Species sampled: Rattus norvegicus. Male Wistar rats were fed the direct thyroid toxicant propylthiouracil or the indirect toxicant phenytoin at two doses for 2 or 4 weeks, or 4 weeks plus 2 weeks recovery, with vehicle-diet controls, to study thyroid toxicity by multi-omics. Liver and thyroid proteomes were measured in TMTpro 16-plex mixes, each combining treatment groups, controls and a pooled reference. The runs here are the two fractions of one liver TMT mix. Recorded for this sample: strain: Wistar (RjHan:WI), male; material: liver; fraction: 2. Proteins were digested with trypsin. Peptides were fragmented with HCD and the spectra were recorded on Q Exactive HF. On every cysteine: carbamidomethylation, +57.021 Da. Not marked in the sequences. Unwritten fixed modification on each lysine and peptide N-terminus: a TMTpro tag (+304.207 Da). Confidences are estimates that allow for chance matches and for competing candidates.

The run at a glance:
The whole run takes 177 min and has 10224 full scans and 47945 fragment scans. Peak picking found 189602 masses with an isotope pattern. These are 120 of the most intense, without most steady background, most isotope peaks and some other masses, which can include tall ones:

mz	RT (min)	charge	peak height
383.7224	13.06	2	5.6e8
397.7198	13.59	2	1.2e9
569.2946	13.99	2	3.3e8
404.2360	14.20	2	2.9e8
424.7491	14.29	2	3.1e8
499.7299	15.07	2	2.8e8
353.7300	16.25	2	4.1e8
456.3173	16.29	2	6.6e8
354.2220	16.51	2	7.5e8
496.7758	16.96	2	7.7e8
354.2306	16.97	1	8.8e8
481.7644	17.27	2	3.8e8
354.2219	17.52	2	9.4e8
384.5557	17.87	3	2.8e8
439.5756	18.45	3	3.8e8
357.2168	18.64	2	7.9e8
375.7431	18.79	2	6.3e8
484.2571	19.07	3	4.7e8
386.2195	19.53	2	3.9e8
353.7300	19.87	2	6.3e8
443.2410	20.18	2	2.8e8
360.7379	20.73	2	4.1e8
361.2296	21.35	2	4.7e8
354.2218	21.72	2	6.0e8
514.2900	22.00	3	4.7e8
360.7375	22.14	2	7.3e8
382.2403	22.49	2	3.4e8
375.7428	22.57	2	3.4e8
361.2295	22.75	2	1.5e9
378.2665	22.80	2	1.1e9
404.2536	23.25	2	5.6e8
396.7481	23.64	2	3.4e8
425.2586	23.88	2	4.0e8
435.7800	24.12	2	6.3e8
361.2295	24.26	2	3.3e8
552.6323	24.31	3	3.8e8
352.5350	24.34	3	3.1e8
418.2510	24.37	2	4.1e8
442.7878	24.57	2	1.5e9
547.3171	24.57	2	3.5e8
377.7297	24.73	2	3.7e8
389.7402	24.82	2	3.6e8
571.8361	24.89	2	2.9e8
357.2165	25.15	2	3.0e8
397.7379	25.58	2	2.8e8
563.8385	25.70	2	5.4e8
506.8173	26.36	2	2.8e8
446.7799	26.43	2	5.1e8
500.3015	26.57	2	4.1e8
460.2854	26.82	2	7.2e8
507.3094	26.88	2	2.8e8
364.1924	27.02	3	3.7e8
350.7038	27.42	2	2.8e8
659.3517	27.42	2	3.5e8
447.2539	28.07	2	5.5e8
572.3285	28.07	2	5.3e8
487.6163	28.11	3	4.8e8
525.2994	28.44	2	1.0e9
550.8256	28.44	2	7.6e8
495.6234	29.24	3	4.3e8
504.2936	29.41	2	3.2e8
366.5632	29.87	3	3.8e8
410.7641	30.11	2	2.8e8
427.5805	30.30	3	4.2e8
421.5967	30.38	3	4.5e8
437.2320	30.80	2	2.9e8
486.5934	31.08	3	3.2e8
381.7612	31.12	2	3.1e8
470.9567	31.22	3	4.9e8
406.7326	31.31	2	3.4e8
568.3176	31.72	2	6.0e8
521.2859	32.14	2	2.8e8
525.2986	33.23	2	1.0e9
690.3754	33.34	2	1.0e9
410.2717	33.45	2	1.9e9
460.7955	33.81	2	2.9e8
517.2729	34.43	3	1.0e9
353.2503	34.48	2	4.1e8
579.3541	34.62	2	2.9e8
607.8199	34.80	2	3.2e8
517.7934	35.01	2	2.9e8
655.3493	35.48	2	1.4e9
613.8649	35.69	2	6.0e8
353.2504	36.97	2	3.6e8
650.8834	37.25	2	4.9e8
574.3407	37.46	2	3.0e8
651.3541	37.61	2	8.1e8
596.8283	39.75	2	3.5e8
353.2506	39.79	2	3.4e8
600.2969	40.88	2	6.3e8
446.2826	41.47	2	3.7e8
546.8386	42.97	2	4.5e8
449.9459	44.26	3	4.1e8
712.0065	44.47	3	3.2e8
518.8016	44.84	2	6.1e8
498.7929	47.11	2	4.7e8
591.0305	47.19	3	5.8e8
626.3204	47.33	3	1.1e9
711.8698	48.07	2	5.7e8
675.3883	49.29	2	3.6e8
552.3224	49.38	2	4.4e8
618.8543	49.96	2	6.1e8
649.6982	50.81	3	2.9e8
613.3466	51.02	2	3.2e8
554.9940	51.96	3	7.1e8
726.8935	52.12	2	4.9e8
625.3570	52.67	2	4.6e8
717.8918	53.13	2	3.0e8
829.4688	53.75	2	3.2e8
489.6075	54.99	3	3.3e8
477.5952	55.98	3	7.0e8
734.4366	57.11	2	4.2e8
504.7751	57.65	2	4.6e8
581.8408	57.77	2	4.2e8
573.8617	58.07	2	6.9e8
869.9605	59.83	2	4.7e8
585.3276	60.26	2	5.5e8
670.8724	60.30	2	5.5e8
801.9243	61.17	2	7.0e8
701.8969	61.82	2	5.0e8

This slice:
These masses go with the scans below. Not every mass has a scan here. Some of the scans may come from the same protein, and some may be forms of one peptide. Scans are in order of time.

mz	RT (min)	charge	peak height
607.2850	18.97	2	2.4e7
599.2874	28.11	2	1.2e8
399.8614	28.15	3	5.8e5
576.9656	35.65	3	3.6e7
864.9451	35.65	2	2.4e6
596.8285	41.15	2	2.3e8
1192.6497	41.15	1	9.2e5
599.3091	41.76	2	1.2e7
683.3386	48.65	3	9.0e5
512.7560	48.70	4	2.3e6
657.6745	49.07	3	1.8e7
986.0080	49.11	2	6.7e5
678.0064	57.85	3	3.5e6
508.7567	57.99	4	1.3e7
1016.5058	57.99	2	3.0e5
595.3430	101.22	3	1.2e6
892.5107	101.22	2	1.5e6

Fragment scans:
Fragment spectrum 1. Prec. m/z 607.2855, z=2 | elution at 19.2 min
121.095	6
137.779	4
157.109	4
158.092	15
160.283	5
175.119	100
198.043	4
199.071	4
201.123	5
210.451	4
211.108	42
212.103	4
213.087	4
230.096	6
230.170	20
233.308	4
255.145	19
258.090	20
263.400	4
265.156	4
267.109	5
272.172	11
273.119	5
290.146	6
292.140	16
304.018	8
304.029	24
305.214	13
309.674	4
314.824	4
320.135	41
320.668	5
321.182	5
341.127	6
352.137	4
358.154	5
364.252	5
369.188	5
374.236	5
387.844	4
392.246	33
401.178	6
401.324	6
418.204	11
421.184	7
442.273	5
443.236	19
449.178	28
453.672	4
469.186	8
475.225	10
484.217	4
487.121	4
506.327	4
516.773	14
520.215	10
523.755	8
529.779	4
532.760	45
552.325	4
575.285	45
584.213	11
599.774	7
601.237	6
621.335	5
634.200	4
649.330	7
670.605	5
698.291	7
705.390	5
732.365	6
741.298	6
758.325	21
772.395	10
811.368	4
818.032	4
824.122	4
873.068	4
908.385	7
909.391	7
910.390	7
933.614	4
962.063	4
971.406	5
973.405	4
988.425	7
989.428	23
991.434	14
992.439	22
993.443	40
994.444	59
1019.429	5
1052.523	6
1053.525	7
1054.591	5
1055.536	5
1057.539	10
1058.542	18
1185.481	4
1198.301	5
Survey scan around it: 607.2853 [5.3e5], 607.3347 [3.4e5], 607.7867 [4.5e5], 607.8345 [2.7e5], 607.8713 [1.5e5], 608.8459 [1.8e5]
First choice: SPCM[+15.9949]QDR (95%)
Source protein: Cytochrome P450 2C7 (Cyp2c7, P05179) (or a close relative)
Peak labels: 175.12 = y(1); 575.29 = precursor-CH4SO 2+; 392.25 = b(1); 758.33 = y(6)-CH4SO; 158.09 = y(1)-NH3; 305.21 = cleaved tag; 418.20 = y(3); 649.33 = b(3); 290.15 = y(2); 732.37 = b(4)-CH4SO; 401.18 = y(3)-NH3; 621.34 = a(3); 364.25 = a(1); 273.12 = y(2)-NH3; 157.11 = y(1)-H2O

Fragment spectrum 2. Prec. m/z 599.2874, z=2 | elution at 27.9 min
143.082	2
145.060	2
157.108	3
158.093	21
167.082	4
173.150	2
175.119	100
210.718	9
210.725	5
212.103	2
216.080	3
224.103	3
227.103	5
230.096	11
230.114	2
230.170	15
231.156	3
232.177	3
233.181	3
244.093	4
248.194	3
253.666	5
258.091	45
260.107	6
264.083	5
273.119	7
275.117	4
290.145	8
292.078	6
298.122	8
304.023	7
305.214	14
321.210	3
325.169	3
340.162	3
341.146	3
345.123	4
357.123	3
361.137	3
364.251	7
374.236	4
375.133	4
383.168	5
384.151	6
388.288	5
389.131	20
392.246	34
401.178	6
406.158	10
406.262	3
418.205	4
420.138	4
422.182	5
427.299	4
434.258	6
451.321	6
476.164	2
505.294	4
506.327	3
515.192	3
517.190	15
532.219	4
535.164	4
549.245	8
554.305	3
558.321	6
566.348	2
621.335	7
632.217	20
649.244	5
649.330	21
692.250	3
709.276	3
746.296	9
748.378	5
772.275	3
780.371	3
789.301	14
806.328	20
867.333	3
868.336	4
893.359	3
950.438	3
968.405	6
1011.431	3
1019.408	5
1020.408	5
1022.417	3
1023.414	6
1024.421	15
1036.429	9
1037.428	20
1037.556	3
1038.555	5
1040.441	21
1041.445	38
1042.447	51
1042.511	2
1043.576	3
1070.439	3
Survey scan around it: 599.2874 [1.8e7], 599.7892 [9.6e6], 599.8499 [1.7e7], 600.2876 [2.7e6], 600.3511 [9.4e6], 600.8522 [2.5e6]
Relative to scan 1, the neutral mass is about 16.00 Da lighter. The peaks in common include that scan's b(1), b(3), y(1), y(2) and y(3).
First choice: SPCMQDR (99%)
Source protein: Cytochrome P450 2C7 (Cyp2c7, P05179) (or a close relative)
Peak labels: 175.12 = y(1); 392.25 = b(1); 649.33 = b(3); 158.09 = y(1)-NH3; 632.22 = internal-PCMQD; 806.33 = y(6); 389.13 = internal-PCM; 517.19 = internal-PCMQ; 305.21 = cleaved tag; 789.30 = y(6)-NH3; 549.25 = y(4); 290.15 = y(2); 364.25 = a(1); 621.34 = a(3); 273.12 = y(2)-NH3; 401.18 = y(3)-NH3; 375.13 = internal-MQD; 420.14 = internal-CMQ; 532.22 = y(4)-NH3; 418.21 = y(3); 535.16 = internal-CMQD; 780.37 = b(4); 692.25 = y(5)-NH3; 709.28 = y(5); 157.11 = y(1)-H2O

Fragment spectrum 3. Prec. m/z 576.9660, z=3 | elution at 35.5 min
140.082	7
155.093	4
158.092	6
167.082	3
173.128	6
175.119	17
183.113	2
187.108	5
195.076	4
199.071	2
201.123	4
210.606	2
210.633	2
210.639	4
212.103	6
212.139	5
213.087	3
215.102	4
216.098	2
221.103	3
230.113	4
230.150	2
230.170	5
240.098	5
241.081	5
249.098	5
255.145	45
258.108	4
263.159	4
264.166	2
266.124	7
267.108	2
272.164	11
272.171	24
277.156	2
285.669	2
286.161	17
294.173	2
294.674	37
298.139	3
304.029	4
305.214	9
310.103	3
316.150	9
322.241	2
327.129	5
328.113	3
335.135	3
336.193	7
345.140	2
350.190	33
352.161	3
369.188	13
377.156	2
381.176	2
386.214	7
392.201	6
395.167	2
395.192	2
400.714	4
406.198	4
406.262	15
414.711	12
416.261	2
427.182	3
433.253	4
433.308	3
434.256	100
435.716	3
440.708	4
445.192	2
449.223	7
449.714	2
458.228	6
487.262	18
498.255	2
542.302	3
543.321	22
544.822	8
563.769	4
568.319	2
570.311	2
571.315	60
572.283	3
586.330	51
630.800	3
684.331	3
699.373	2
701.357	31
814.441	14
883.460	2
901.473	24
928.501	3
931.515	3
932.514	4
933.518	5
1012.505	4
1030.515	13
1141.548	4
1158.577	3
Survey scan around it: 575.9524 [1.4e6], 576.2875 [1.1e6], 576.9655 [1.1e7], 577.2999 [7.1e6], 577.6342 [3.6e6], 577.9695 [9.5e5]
First choice: EHQESLDVTNPR (99%)
Source protein: Cytochrome P450 2C7 (Cyp2c7, P05179) (or a close relative)
Peak labels: 434.26 = b(1); 571.32 = b(2); 586.33 = y(5); 255.15 = y(2)-NH3; 350.19 = b(3) 2+; 701.36 = y(6); 901.47 = y(8); 272.17 = y(2); 543.32 = a(2); 487.26 = y(4); 175.12 = y(1); 286.16 = b(2) 2+; 406.26 = a(1); 814.44 = y(7); 1030.52 = y(9); 369.19 = y(3)-NH3; 414.71 = b(4) 2+; 316.15 = internal-SLD; 305.21 = cleaved tag; 449.22 = b(5)-H2O 2+; 266.12 = internal-HQ; 386.21 = y(3); 173.13 = internal-SL-CO; 158.09 = y(1)-NH3; 212.10 = internal-NP; 458.23 = b(5) 2+; 187.11 = internal-DV-CO; 240.10 = internal-QE-H2O; 327.13 = internal-QES-H2O; 258.11 = internal-QE; 406.20 = b(4)-NH3 2+; 201.12 = internal-SL; 1012.51 = y(9)-H2O; 1141.55 = y(10)-NH3; 563.77 = b(7)-NH3 2+; 230.11 = internal-QE-CO; 215.10 = internal-DV; 298.14 = internal-SLD-H2O; 1158.58 = y(10); 572.28 = b(7) 2+; 684.33 = y(6)-NH3; 216.10 = internal-TN; 449.71 = b(5)-NH3 2+; 183.11 = internal-SL-H2O; 883.46 = y(8)-H2O; 699.37 = b(3); 277.16 = b(2)-H2O 2+; 568.32 = y(5)-H2O; 377.16 = internal-HQE-H2O; 395.17 = internal-HQE; 445.19 = internal-ESLD; 345.14 = internal-QES

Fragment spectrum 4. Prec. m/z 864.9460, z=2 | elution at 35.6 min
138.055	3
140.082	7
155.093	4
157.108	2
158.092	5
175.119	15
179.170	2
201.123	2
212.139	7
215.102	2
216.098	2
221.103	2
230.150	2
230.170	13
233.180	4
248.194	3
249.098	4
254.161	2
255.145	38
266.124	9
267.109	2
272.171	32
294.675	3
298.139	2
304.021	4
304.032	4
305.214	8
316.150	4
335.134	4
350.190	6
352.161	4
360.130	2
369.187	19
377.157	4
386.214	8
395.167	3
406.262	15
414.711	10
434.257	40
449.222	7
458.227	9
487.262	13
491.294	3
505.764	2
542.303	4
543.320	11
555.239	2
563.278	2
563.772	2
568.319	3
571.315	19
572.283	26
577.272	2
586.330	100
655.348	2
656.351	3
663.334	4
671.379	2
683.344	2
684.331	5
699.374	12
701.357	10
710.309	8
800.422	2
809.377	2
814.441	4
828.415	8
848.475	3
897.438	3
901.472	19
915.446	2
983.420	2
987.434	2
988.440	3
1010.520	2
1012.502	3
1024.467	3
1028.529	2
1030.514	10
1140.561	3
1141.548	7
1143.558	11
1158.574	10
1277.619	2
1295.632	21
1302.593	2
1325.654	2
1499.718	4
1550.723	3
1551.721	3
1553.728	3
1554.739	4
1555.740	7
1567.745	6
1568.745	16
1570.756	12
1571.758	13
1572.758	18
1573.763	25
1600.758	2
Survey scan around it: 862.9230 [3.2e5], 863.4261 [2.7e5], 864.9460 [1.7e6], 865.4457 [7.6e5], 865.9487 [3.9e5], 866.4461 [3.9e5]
The same neutral mass as scan 3, in a different charge state and at about the same time. Shared peaks include that scan's y(3), y(4), y(5), y(6), y(7), y(8), y(9) and y(10).
First choice: EHQESLDVTNPR (99%)
Source protein: Cytochrome P450 2C7 (Cyp2c7, P05179) (or a close relative)
Peak labels: 586.33 = y(5); 434.26 = b(1); 255.15 = y(2)-NH3; 272.17 = y(2); 572.28 = b(7) 2+; 1295.63 = y(11); 901.47 = y(8); 369.19 = y(3)-NH3; 571.32 = b(2); 175.12 = y(1); 406.26 = a(1); 487.26 = y(4); 699.37 = b(3); 543.32 = a(2); 1143.56 = b(7); 1030.51 = y(9); 701.36 = y(6); 1158.57 = y(10); 458.23 = internal-QESL; 266.12 = internal-HQ; 305.21 = cleaved tag; 828.42 = b(4); 386.21 = y(3); 1141.55 = y(10)-NH3; 684.33 = y(6)-NH3; 158.09 = y(1)-NH3; 814.44 = y(7); 316.15 = internal-SLD; 377.16 = internal-HQE-H2O; 663.33 = b(9)-H2O 2+; 1140.56 = y(10)-H2O; 395.17 = internal-HQE; 568.32 = y(5)-H2O; 897.44 = b(5)-H2O; 1012.50 = y(9)-H2O; 915.45 = b(5); 671.38 = a(3); 1028.53 = b(6); 505.76 = b(6)-H2O 2+; 563.28 = b(7)-H2O 2+; 800.42 = a(4); 683.34 = y(6)-H2O; 1010.52 = b(6)-H2O; 1277.62 = y(11)-H2O; 563.77 = b(7)-NH3 2+; 254.16 = y(2)-H2O; 216.10 = internal-TN; 1325.65 = b(9)-H2O; 157.11 = y(1)-H2O; 201.12 = internal-SL; 298.14 = internal-SLD-H2O; 215.10 = internal-DV

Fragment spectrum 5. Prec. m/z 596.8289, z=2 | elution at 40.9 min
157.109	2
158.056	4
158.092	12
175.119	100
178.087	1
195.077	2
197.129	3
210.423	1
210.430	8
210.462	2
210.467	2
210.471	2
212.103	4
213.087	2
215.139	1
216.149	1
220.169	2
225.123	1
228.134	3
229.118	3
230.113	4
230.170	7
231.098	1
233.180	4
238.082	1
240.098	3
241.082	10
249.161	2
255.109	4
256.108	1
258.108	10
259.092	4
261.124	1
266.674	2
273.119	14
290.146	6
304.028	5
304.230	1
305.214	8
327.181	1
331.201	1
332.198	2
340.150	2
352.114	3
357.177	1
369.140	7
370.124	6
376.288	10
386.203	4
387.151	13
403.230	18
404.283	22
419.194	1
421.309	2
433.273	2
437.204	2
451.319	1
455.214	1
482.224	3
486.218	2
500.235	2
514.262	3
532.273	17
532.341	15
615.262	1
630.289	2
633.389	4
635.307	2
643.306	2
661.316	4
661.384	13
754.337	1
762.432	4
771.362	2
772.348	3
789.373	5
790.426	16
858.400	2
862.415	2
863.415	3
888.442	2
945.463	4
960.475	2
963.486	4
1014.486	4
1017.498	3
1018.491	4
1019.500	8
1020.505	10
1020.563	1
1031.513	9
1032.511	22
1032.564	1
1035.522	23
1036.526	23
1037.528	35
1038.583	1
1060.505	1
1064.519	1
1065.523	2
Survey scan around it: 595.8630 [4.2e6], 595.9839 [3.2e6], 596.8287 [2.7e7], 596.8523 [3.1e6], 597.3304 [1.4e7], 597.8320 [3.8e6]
First choice: VQEEIDR (95%)
Source protein: Cytochrome P450 2C7 (Cyp2c7, P05179) (or a close relative)
Peak labels: 175.12 = y(1); 404.28 = b(1); 403.23 = y(3); 532.27 = y(4); 790.43 = b(4); 532.34 = b(2); 273.12 = y(2)-NH3; 387.15 = internal-QEE; 661.38 = b(3); 158.09 = y(1)-NH3; 258.11 = internal-QE; 376.29 = a(1); 241.08 = internal-EE-H2O; 305.21 = cleaved tag; 369.14 = internal-QEE-H2O; 290.15 = y(2); 789.37 = y(6); 259.09 = internal-EE; 661.32 = y(5); 230.11 = internal-QE-CO; 762.43 = a(4); 633.39 = a(3); 386.20 = y(3)-NH3; 240.10 = internal-QE-H2O; 772.35 = y(6)-NH3; 229.12 = internal-ID; 514.26 = y(4)-H2O; 157.11 = y(1)-H2O; 771.36 = y(6)-H2O; 500.24 = internal-QEEI; 643.31 = y(5)-H2O; 231.10 = internal-EE-CO

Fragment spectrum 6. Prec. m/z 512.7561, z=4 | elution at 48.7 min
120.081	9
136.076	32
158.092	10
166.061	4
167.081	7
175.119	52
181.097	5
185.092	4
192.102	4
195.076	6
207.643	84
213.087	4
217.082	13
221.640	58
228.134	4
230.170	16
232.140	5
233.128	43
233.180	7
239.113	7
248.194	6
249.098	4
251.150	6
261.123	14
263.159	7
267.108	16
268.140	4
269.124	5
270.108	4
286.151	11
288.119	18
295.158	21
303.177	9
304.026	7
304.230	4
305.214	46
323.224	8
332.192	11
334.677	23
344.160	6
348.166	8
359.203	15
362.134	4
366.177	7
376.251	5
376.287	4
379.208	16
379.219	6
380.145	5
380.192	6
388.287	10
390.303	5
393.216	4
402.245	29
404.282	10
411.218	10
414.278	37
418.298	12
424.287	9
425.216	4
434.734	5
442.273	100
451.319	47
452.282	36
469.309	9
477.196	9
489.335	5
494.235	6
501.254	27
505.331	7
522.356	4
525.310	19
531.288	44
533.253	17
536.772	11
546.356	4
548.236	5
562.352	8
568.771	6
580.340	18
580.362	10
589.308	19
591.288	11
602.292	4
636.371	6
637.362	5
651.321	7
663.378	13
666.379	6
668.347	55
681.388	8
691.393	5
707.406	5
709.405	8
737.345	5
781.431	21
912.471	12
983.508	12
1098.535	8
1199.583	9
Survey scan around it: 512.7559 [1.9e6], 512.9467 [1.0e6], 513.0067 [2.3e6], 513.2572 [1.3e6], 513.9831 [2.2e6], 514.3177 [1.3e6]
First choice: HM[+15.9949]PYTDAMIHEVQR (99%)
Source protein: Cytochrome P450 2C7 (Cyp2c7, P05179)
Peak labels: 442.27 = b(1); 221.64 = b(1) 2+; 668.35 = y(5); 175.12 = y(1); 305.21 = cleaved tag; 531.29 = y(4); 233.13 = internal-PY-CO; 414.28 = a(1); 136.08 = imm Y; 402.25 = y(3); 334.68 = y(5) 2+; 295.16 = b(2) 2+; 781.43 = y(6); 525.31 = b(2)-CH4SO; 589.31 = b(2); 288.12 = internal-TDA; 533.25 = b(6) 2+; 267.11 = internal-HE; 261.12 = internal-PY; 217.08 = internal-TD; 983.51 = y(8); 912.47 = y(7); 286.15 = y(2)-NH3; 591.29 = y(10)-H2O 2+; 158.09 = y(1)-NH3; 303.18 = y(2); 477.20 = internal-PYTD; 1199.58 = y(10); 1098.54 = y(9); 348.17 = internal-HEV-H2O; 366.18 = internal-HEV; 239.11 = internal-HE-CO; 651.32 = y(5)-NH3; 494.24 = internal-HEVQ; 380.19 = internal-IHE; 251.15 = internal-IH; 568.77 = b(7) 2+; 548.24 = internal-PYTDA; 380.15 = internal-YTD; 249.10 = internal-HE-H2O; 270.11 = internal-TDA-H2O; 425.22 = b(4) 2+; 228.13 = internal-VQ; 362.13 = internal-YTD-H2O

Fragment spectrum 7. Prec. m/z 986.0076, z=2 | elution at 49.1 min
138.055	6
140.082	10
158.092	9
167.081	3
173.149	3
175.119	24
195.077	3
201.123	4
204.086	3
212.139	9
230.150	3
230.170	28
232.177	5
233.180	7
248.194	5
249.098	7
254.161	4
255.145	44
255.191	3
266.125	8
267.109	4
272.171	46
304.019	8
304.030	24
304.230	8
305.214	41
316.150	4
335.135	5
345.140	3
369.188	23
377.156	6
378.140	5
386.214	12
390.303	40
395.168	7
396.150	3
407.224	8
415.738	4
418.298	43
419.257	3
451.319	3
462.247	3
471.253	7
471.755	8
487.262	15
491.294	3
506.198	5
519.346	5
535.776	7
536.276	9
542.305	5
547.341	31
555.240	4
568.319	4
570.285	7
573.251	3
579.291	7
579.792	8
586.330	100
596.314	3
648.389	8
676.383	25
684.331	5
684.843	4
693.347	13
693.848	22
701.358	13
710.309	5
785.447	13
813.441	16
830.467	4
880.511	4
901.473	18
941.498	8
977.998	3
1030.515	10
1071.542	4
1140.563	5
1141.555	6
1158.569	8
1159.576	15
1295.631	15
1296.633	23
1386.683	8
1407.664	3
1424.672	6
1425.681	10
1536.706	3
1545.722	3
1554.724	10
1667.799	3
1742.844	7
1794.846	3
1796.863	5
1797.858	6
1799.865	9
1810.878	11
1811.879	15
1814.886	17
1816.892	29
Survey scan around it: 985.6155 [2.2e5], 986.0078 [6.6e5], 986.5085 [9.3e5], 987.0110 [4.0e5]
Against scan 4, the neutral mass is about 242.12 Da heavier. Shared peaks include scan 4's y(3), y(4), y(5), y(6), y(8), y(9), y(10) and y(11). Shifted by that mass, divided by the ion's charge: scan 4's b(1) to 676.38 (b(3) here), b(2) to 813.44 (b(4) here), b(3) to 941.50 (b(5) here), b(7) 2+ to 693.35 (b(9) 2+ here).
First choice: IEEHQESLDVTNPR (99%)
Source protein: Cytochrome P450 2C7 (Cyp2c7, P05179)
Peak labels: 586.33 = y(5); 272.17 = y(2); 255.15 = y(2)-NH3; 418.30 = b(1); 305.21 = cleaved tag; 390.30 = a(1); 547.34 = b(2); 676.38 = b(3); 175.12 = y(1); 369.19 = y(3)-NH3; 1296.63 = y(11) 13C; 901.47 = y(8); 813.44 = b(4); 487.26 = y(4); 1295.63 = y(11); 701.36 = y(6); 785.45 = a(4); 693.35 = b(9) 2+; 386.21 = y(3); 1030.52 = y(9); 1425.68 = y(12) 13C; 158.09 = y(1)-NH3; 648.39 = a(3); 1158.57 = y(10); 579.79 = y(10) 2+; 266.13 = internal-HQ; 941.50 = b(5); 395.17 = internal-EHQ; 579.29 = b(7) 2+; 249.10 = internal-EH-H2O; 570.29 = b(7)-H2O 2+; 1141.56 = y(10)-NH3; 1424.67 = y(12); 377.16 = internal-EHQ-H2O; 684.33 = y(6)-NH3; 519.35 = a(2); 378.14 = internal-EEH-H2O; 267.11 = internal-EH; 568.32 = y(5)-H2O; 316.15 = internal-SLD; 201.12 = internal-SL; 254.16 = y(2)-H2O; 345.14 = internal-QES; 396.15 = internal-EEH

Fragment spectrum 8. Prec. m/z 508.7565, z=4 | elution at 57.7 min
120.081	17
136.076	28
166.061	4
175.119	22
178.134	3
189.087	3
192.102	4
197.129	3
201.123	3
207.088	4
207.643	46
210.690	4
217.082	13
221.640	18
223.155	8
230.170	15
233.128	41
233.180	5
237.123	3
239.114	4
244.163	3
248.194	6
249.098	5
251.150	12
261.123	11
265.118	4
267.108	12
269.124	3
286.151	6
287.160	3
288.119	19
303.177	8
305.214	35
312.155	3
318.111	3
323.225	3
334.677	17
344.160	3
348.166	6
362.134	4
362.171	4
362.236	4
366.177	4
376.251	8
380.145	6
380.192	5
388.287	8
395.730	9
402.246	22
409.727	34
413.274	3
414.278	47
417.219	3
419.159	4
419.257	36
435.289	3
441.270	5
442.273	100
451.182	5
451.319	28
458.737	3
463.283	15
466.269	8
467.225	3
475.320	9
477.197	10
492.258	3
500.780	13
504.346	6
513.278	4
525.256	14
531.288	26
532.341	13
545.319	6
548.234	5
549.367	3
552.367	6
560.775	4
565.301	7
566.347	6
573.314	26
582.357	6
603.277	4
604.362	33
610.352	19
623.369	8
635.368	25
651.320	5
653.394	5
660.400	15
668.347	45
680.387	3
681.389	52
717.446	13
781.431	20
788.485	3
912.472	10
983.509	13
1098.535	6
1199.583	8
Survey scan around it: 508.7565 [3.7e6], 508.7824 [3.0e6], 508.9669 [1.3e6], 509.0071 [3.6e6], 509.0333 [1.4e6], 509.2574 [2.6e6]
Relative to scan 6, the neutral mass is about 16.00 Da lighter. Shared peaks include scan 6's y(4), y(5), y(5) 2+, y(6), y(7), y(8), y(9) and y(10). Moved by the same mass, divided by the ion's charge: that scan's b(2) to 573.31, b(2) 2+ to 287.16, b(4) 2+ to 417.22, b(6) 2+ to 525.26, b(7) 2+ to 560.78.
First choice: HMPYTDAMIHEVQR (99%)
Source protein: Cytochrome P450 2C7 (Cyp2c7, P05179)
Peak labels: 442.27 = b(1); 414.28 = a(1); 668.35 = y(5); 305.21 = cleaved tag; 136.08 = imm Y; 531.29 = y(4); 573.31 = b(2); 175.12 = y(1); 402.25 = y(3); 781.43 = y(6); 288.12 = internal-TDA; 221.64 = b(1) 2+; 334.68 = y(5) 2+; 525.26 = b(6) 2+; 983.51 = y(8); 477.20 = internal-PYTD; 912.47 = y(7); 1199.58 = y(10); 303.18 = y(2); 380.15 = internal-YTD; 1098.54 = y(9); 286.15 = y(2)-NH3; 545.32 = a(2); 348.17 = internal-HEV-H2O; 548.23 = internal-PYTDA; 380.19 = internal-IHE; 451.18 = internal-YTDA; 651.32 = y(5)-NH3; 366.18 = internal-HEV; 419.16 = internal-TDAM; 513.28 = y(4)-H2O; 362.17 = internal-PYT; 362.13 = internal-YTD-H2O; 560.78 = b(7) 2+; 458.74 = b(5)-H2O 2+; 287.16 = b(2) 2+; 318.11 = internal-DAM; 417.22 = b(4) 2+; 344.16 = internal-PYT-H2O; 492.26 = y(8) 2+

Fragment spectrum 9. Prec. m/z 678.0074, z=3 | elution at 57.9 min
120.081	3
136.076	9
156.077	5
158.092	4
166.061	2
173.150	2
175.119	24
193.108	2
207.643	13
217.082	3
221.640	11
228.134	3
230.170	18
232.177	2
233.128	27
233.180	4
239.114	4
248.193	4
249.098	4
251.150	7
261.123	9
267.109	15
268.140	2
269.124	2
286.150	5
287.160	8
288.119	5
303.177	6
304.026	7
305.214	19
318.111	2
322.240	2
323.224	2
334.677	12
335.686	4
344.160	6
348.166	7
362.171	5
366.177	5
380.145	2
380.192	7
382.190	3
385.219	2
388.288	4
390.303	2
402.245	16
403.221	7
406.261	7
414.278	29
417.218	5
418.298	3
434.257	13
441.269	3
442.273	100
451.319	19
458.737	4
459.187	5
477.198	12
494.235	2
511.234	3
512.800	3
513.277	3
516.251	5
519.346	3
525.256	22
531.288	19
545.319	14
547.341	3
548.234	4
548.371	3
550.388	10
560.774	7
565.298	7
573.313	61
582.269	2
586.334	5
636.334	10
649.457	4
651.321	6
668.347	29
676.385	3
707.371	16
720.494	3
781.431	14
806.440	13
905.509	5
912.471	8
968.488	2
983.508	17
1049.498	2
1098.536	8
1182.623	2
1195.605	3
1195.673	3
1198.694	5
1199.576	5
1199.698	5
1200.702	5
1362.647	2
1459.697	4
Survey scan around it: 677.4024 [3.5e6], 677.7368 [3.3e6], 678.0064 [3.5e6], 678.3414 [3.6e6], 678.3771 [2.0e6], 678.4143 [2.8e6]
Same neutral mass as scan 8, in a different charge state and at about the same time. Recurring here: scan 8's y(4), y(5), y(5) 2+, y(6), y(7), y(8), y(9) and y(10).
First choice: HMPYTDAMIHEVQR (99%)
Source protein: Cytochrome P450 2C7 (Cyp2c7, P05179)
Peak labels: 442.27 = b(1); 573.31 = b(2); 668.35 = y(5); 414.28 = a(1); 233.13 = internal-PY-CO; 175.12 = y(1); 525.26 = b(6) 2+; 531.29 = y(4); 305.21 = cleaved tag; 983.51 = y(8); 402.25 = y(3); 267.11 = internal-HE; 781.43 = y(6); 545.32 = a(2); 334.68 = y(5) 2+; 477.20 = internal-PYTD; 221.64 = b(1) 2+; 261.12 = internal-PY; 136.08 = imm Y; 287.16 = b(2) 2+; 1098.54 = y(9); 912.47 = y(7); 348.17 = internal-HEV-H2O; 251.15 = internal-IH; 560.77 = b(7) 2+; 380.19 = internal-IHE; 651.32 = y(5)-NH3; 344.16 = internal-PYT-H2O; 303.18 = y(2); 366.18 = internal-HEV; 1199.58 = y(10); 288.12 = internal-TDA; 417.22 = b(4) 2+; 286.15 = y(2)-NH3; 516.25 = b(6)-H2O 2+; 362.17 = internal-PYT; 239.11 = internal-HE-CO; 335.69 = b(3) 2+; 158.09 = y(1)-NH3; 548.23 = internal-PYTDA; 458.74 = b(5)-H2O 2+; 1459.70 = y(12); 249.10 = internal-HE-H2O; 217.08 = internal-TD; 228.13 = internal-VQ; 513.28 = y(4)-H2O; 511.23 = internal-MIHE; 382.19 = internal-MIH; 1362.65 = y(11); 494.24 = internal-HEVQ; 318.11 = internal-DAM; 380.15 = internal-YTD; 1049.50 = b(6); 385.22 = y(3)-NH3

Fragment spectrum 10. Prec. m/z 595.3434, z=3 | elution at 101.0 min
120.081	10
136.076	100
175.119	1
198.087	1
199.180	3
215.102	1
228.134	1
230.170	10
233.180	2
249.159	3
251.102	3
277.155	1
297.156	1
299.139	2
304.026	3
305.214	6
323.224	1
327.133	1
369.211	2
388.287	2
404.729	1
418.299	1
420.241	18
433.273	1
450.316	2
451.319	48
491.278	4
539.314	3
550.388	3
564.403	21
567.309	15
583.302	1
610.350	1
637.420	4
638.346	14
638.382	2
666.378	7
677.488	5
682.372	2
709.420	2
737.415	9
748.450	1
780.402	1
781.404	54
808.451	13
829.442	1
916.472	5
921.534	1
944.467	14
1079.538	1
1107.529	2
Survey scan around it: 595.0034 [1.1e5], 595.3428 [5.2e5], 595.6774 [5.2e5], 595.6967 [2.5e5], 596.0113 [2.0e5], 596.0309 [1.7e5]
First choice: DFVDYYLIK (99%)
Source protein: Cytochrome P450 2C7 (Cyp2c7, P05179)
Peak labels: 136.08 = imm Y; 781.40 = b(4); 451.32 = y(1); 564.40 = y(2); 420.24 = b(1); 567.31 = b(2); 944.47 = b(5); 120.08 = imm F; 666.38 = b(3); 305.21 = cleaved tag; 916.47 = a(5); 677.49 = y(3); 539.31 = a(2); 249.16 = internal-YL-CO; 1107.53 = b(6); 638.38 = a(3); 299.14 = internal-YY-CO; 277.16 = internal-YL; 1079.54 = a(6); 327.13 = internal-YY; 215.10 = internal-VD
Looks chimeric with: DAFVAIVQSVK, charge 3, m/z 595.70; its peaks: 491.28 = b(2); 550.39 = y(2); 637.42 = y(3); 638.35 = b(3); 737.42 = b(4); 808.45 = b(5); 921.53 = b(6)

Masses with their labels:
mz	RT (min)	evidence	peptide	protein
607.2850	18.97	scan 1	SPCM[+15.9949]QDR	Cyp2c7 (or a close relative)
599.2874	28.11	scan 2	SPCMQDR	Cyp2c7 (or a close relative)
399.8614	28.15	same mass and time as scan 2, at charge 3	SPCMQDR	Cyp2c7 (or a close relative)
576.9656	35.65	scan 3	EHQESLDVTNPR	Cyp2c7 (or a close relative)
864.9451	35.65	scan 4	EHQESLDVTNPR	Cyp2c7 (or a close relative)
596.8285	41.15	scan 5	VQEEIDR	Cyp2c7 (or a close relative)
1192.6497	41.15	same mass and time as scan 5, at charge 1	VQEEIDR	Cyp2c7 (or a close relative)
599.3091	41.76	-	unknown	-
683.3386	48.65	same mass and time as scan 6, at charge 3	HM[+15.9949]PYTDAMIHEVQR	Cyp2c7
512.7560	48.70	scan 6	HM[+15.9949]PYTDAMIHEVQR	Cyp2c7
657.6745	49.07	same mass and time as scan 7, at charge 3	IEEHQESLDVTNPR	Cyp2c7
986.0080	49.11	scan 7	IEEHQESLDVTNPR	Cyp2c7
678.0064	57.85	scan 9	HMPYTDAMIHEVQR	Cyp2c7
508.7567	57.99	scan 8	HMPYTDAMIHEVQR	Cyp2c7
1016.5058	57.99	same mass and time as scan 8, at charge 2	HMPYTDAMIHEVQR	Cyp2c7
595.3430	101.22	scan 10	DFVDYYLIK	Cyp2c7
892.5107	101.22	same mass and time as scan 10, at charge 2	DFVDYYLIK	Cyp2c7

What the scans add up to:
- Scans 1, 2, 3, 4, 5, 6, 7, 8, 9 and 10: 6 peptides of Cytochrome P450 2C7 (Cyp2c7, P05179). These scans cover residues 248-270, 323-329, 336-342 and 344-357 of its 490 residues. 3 of the peptides could also come from a close relative.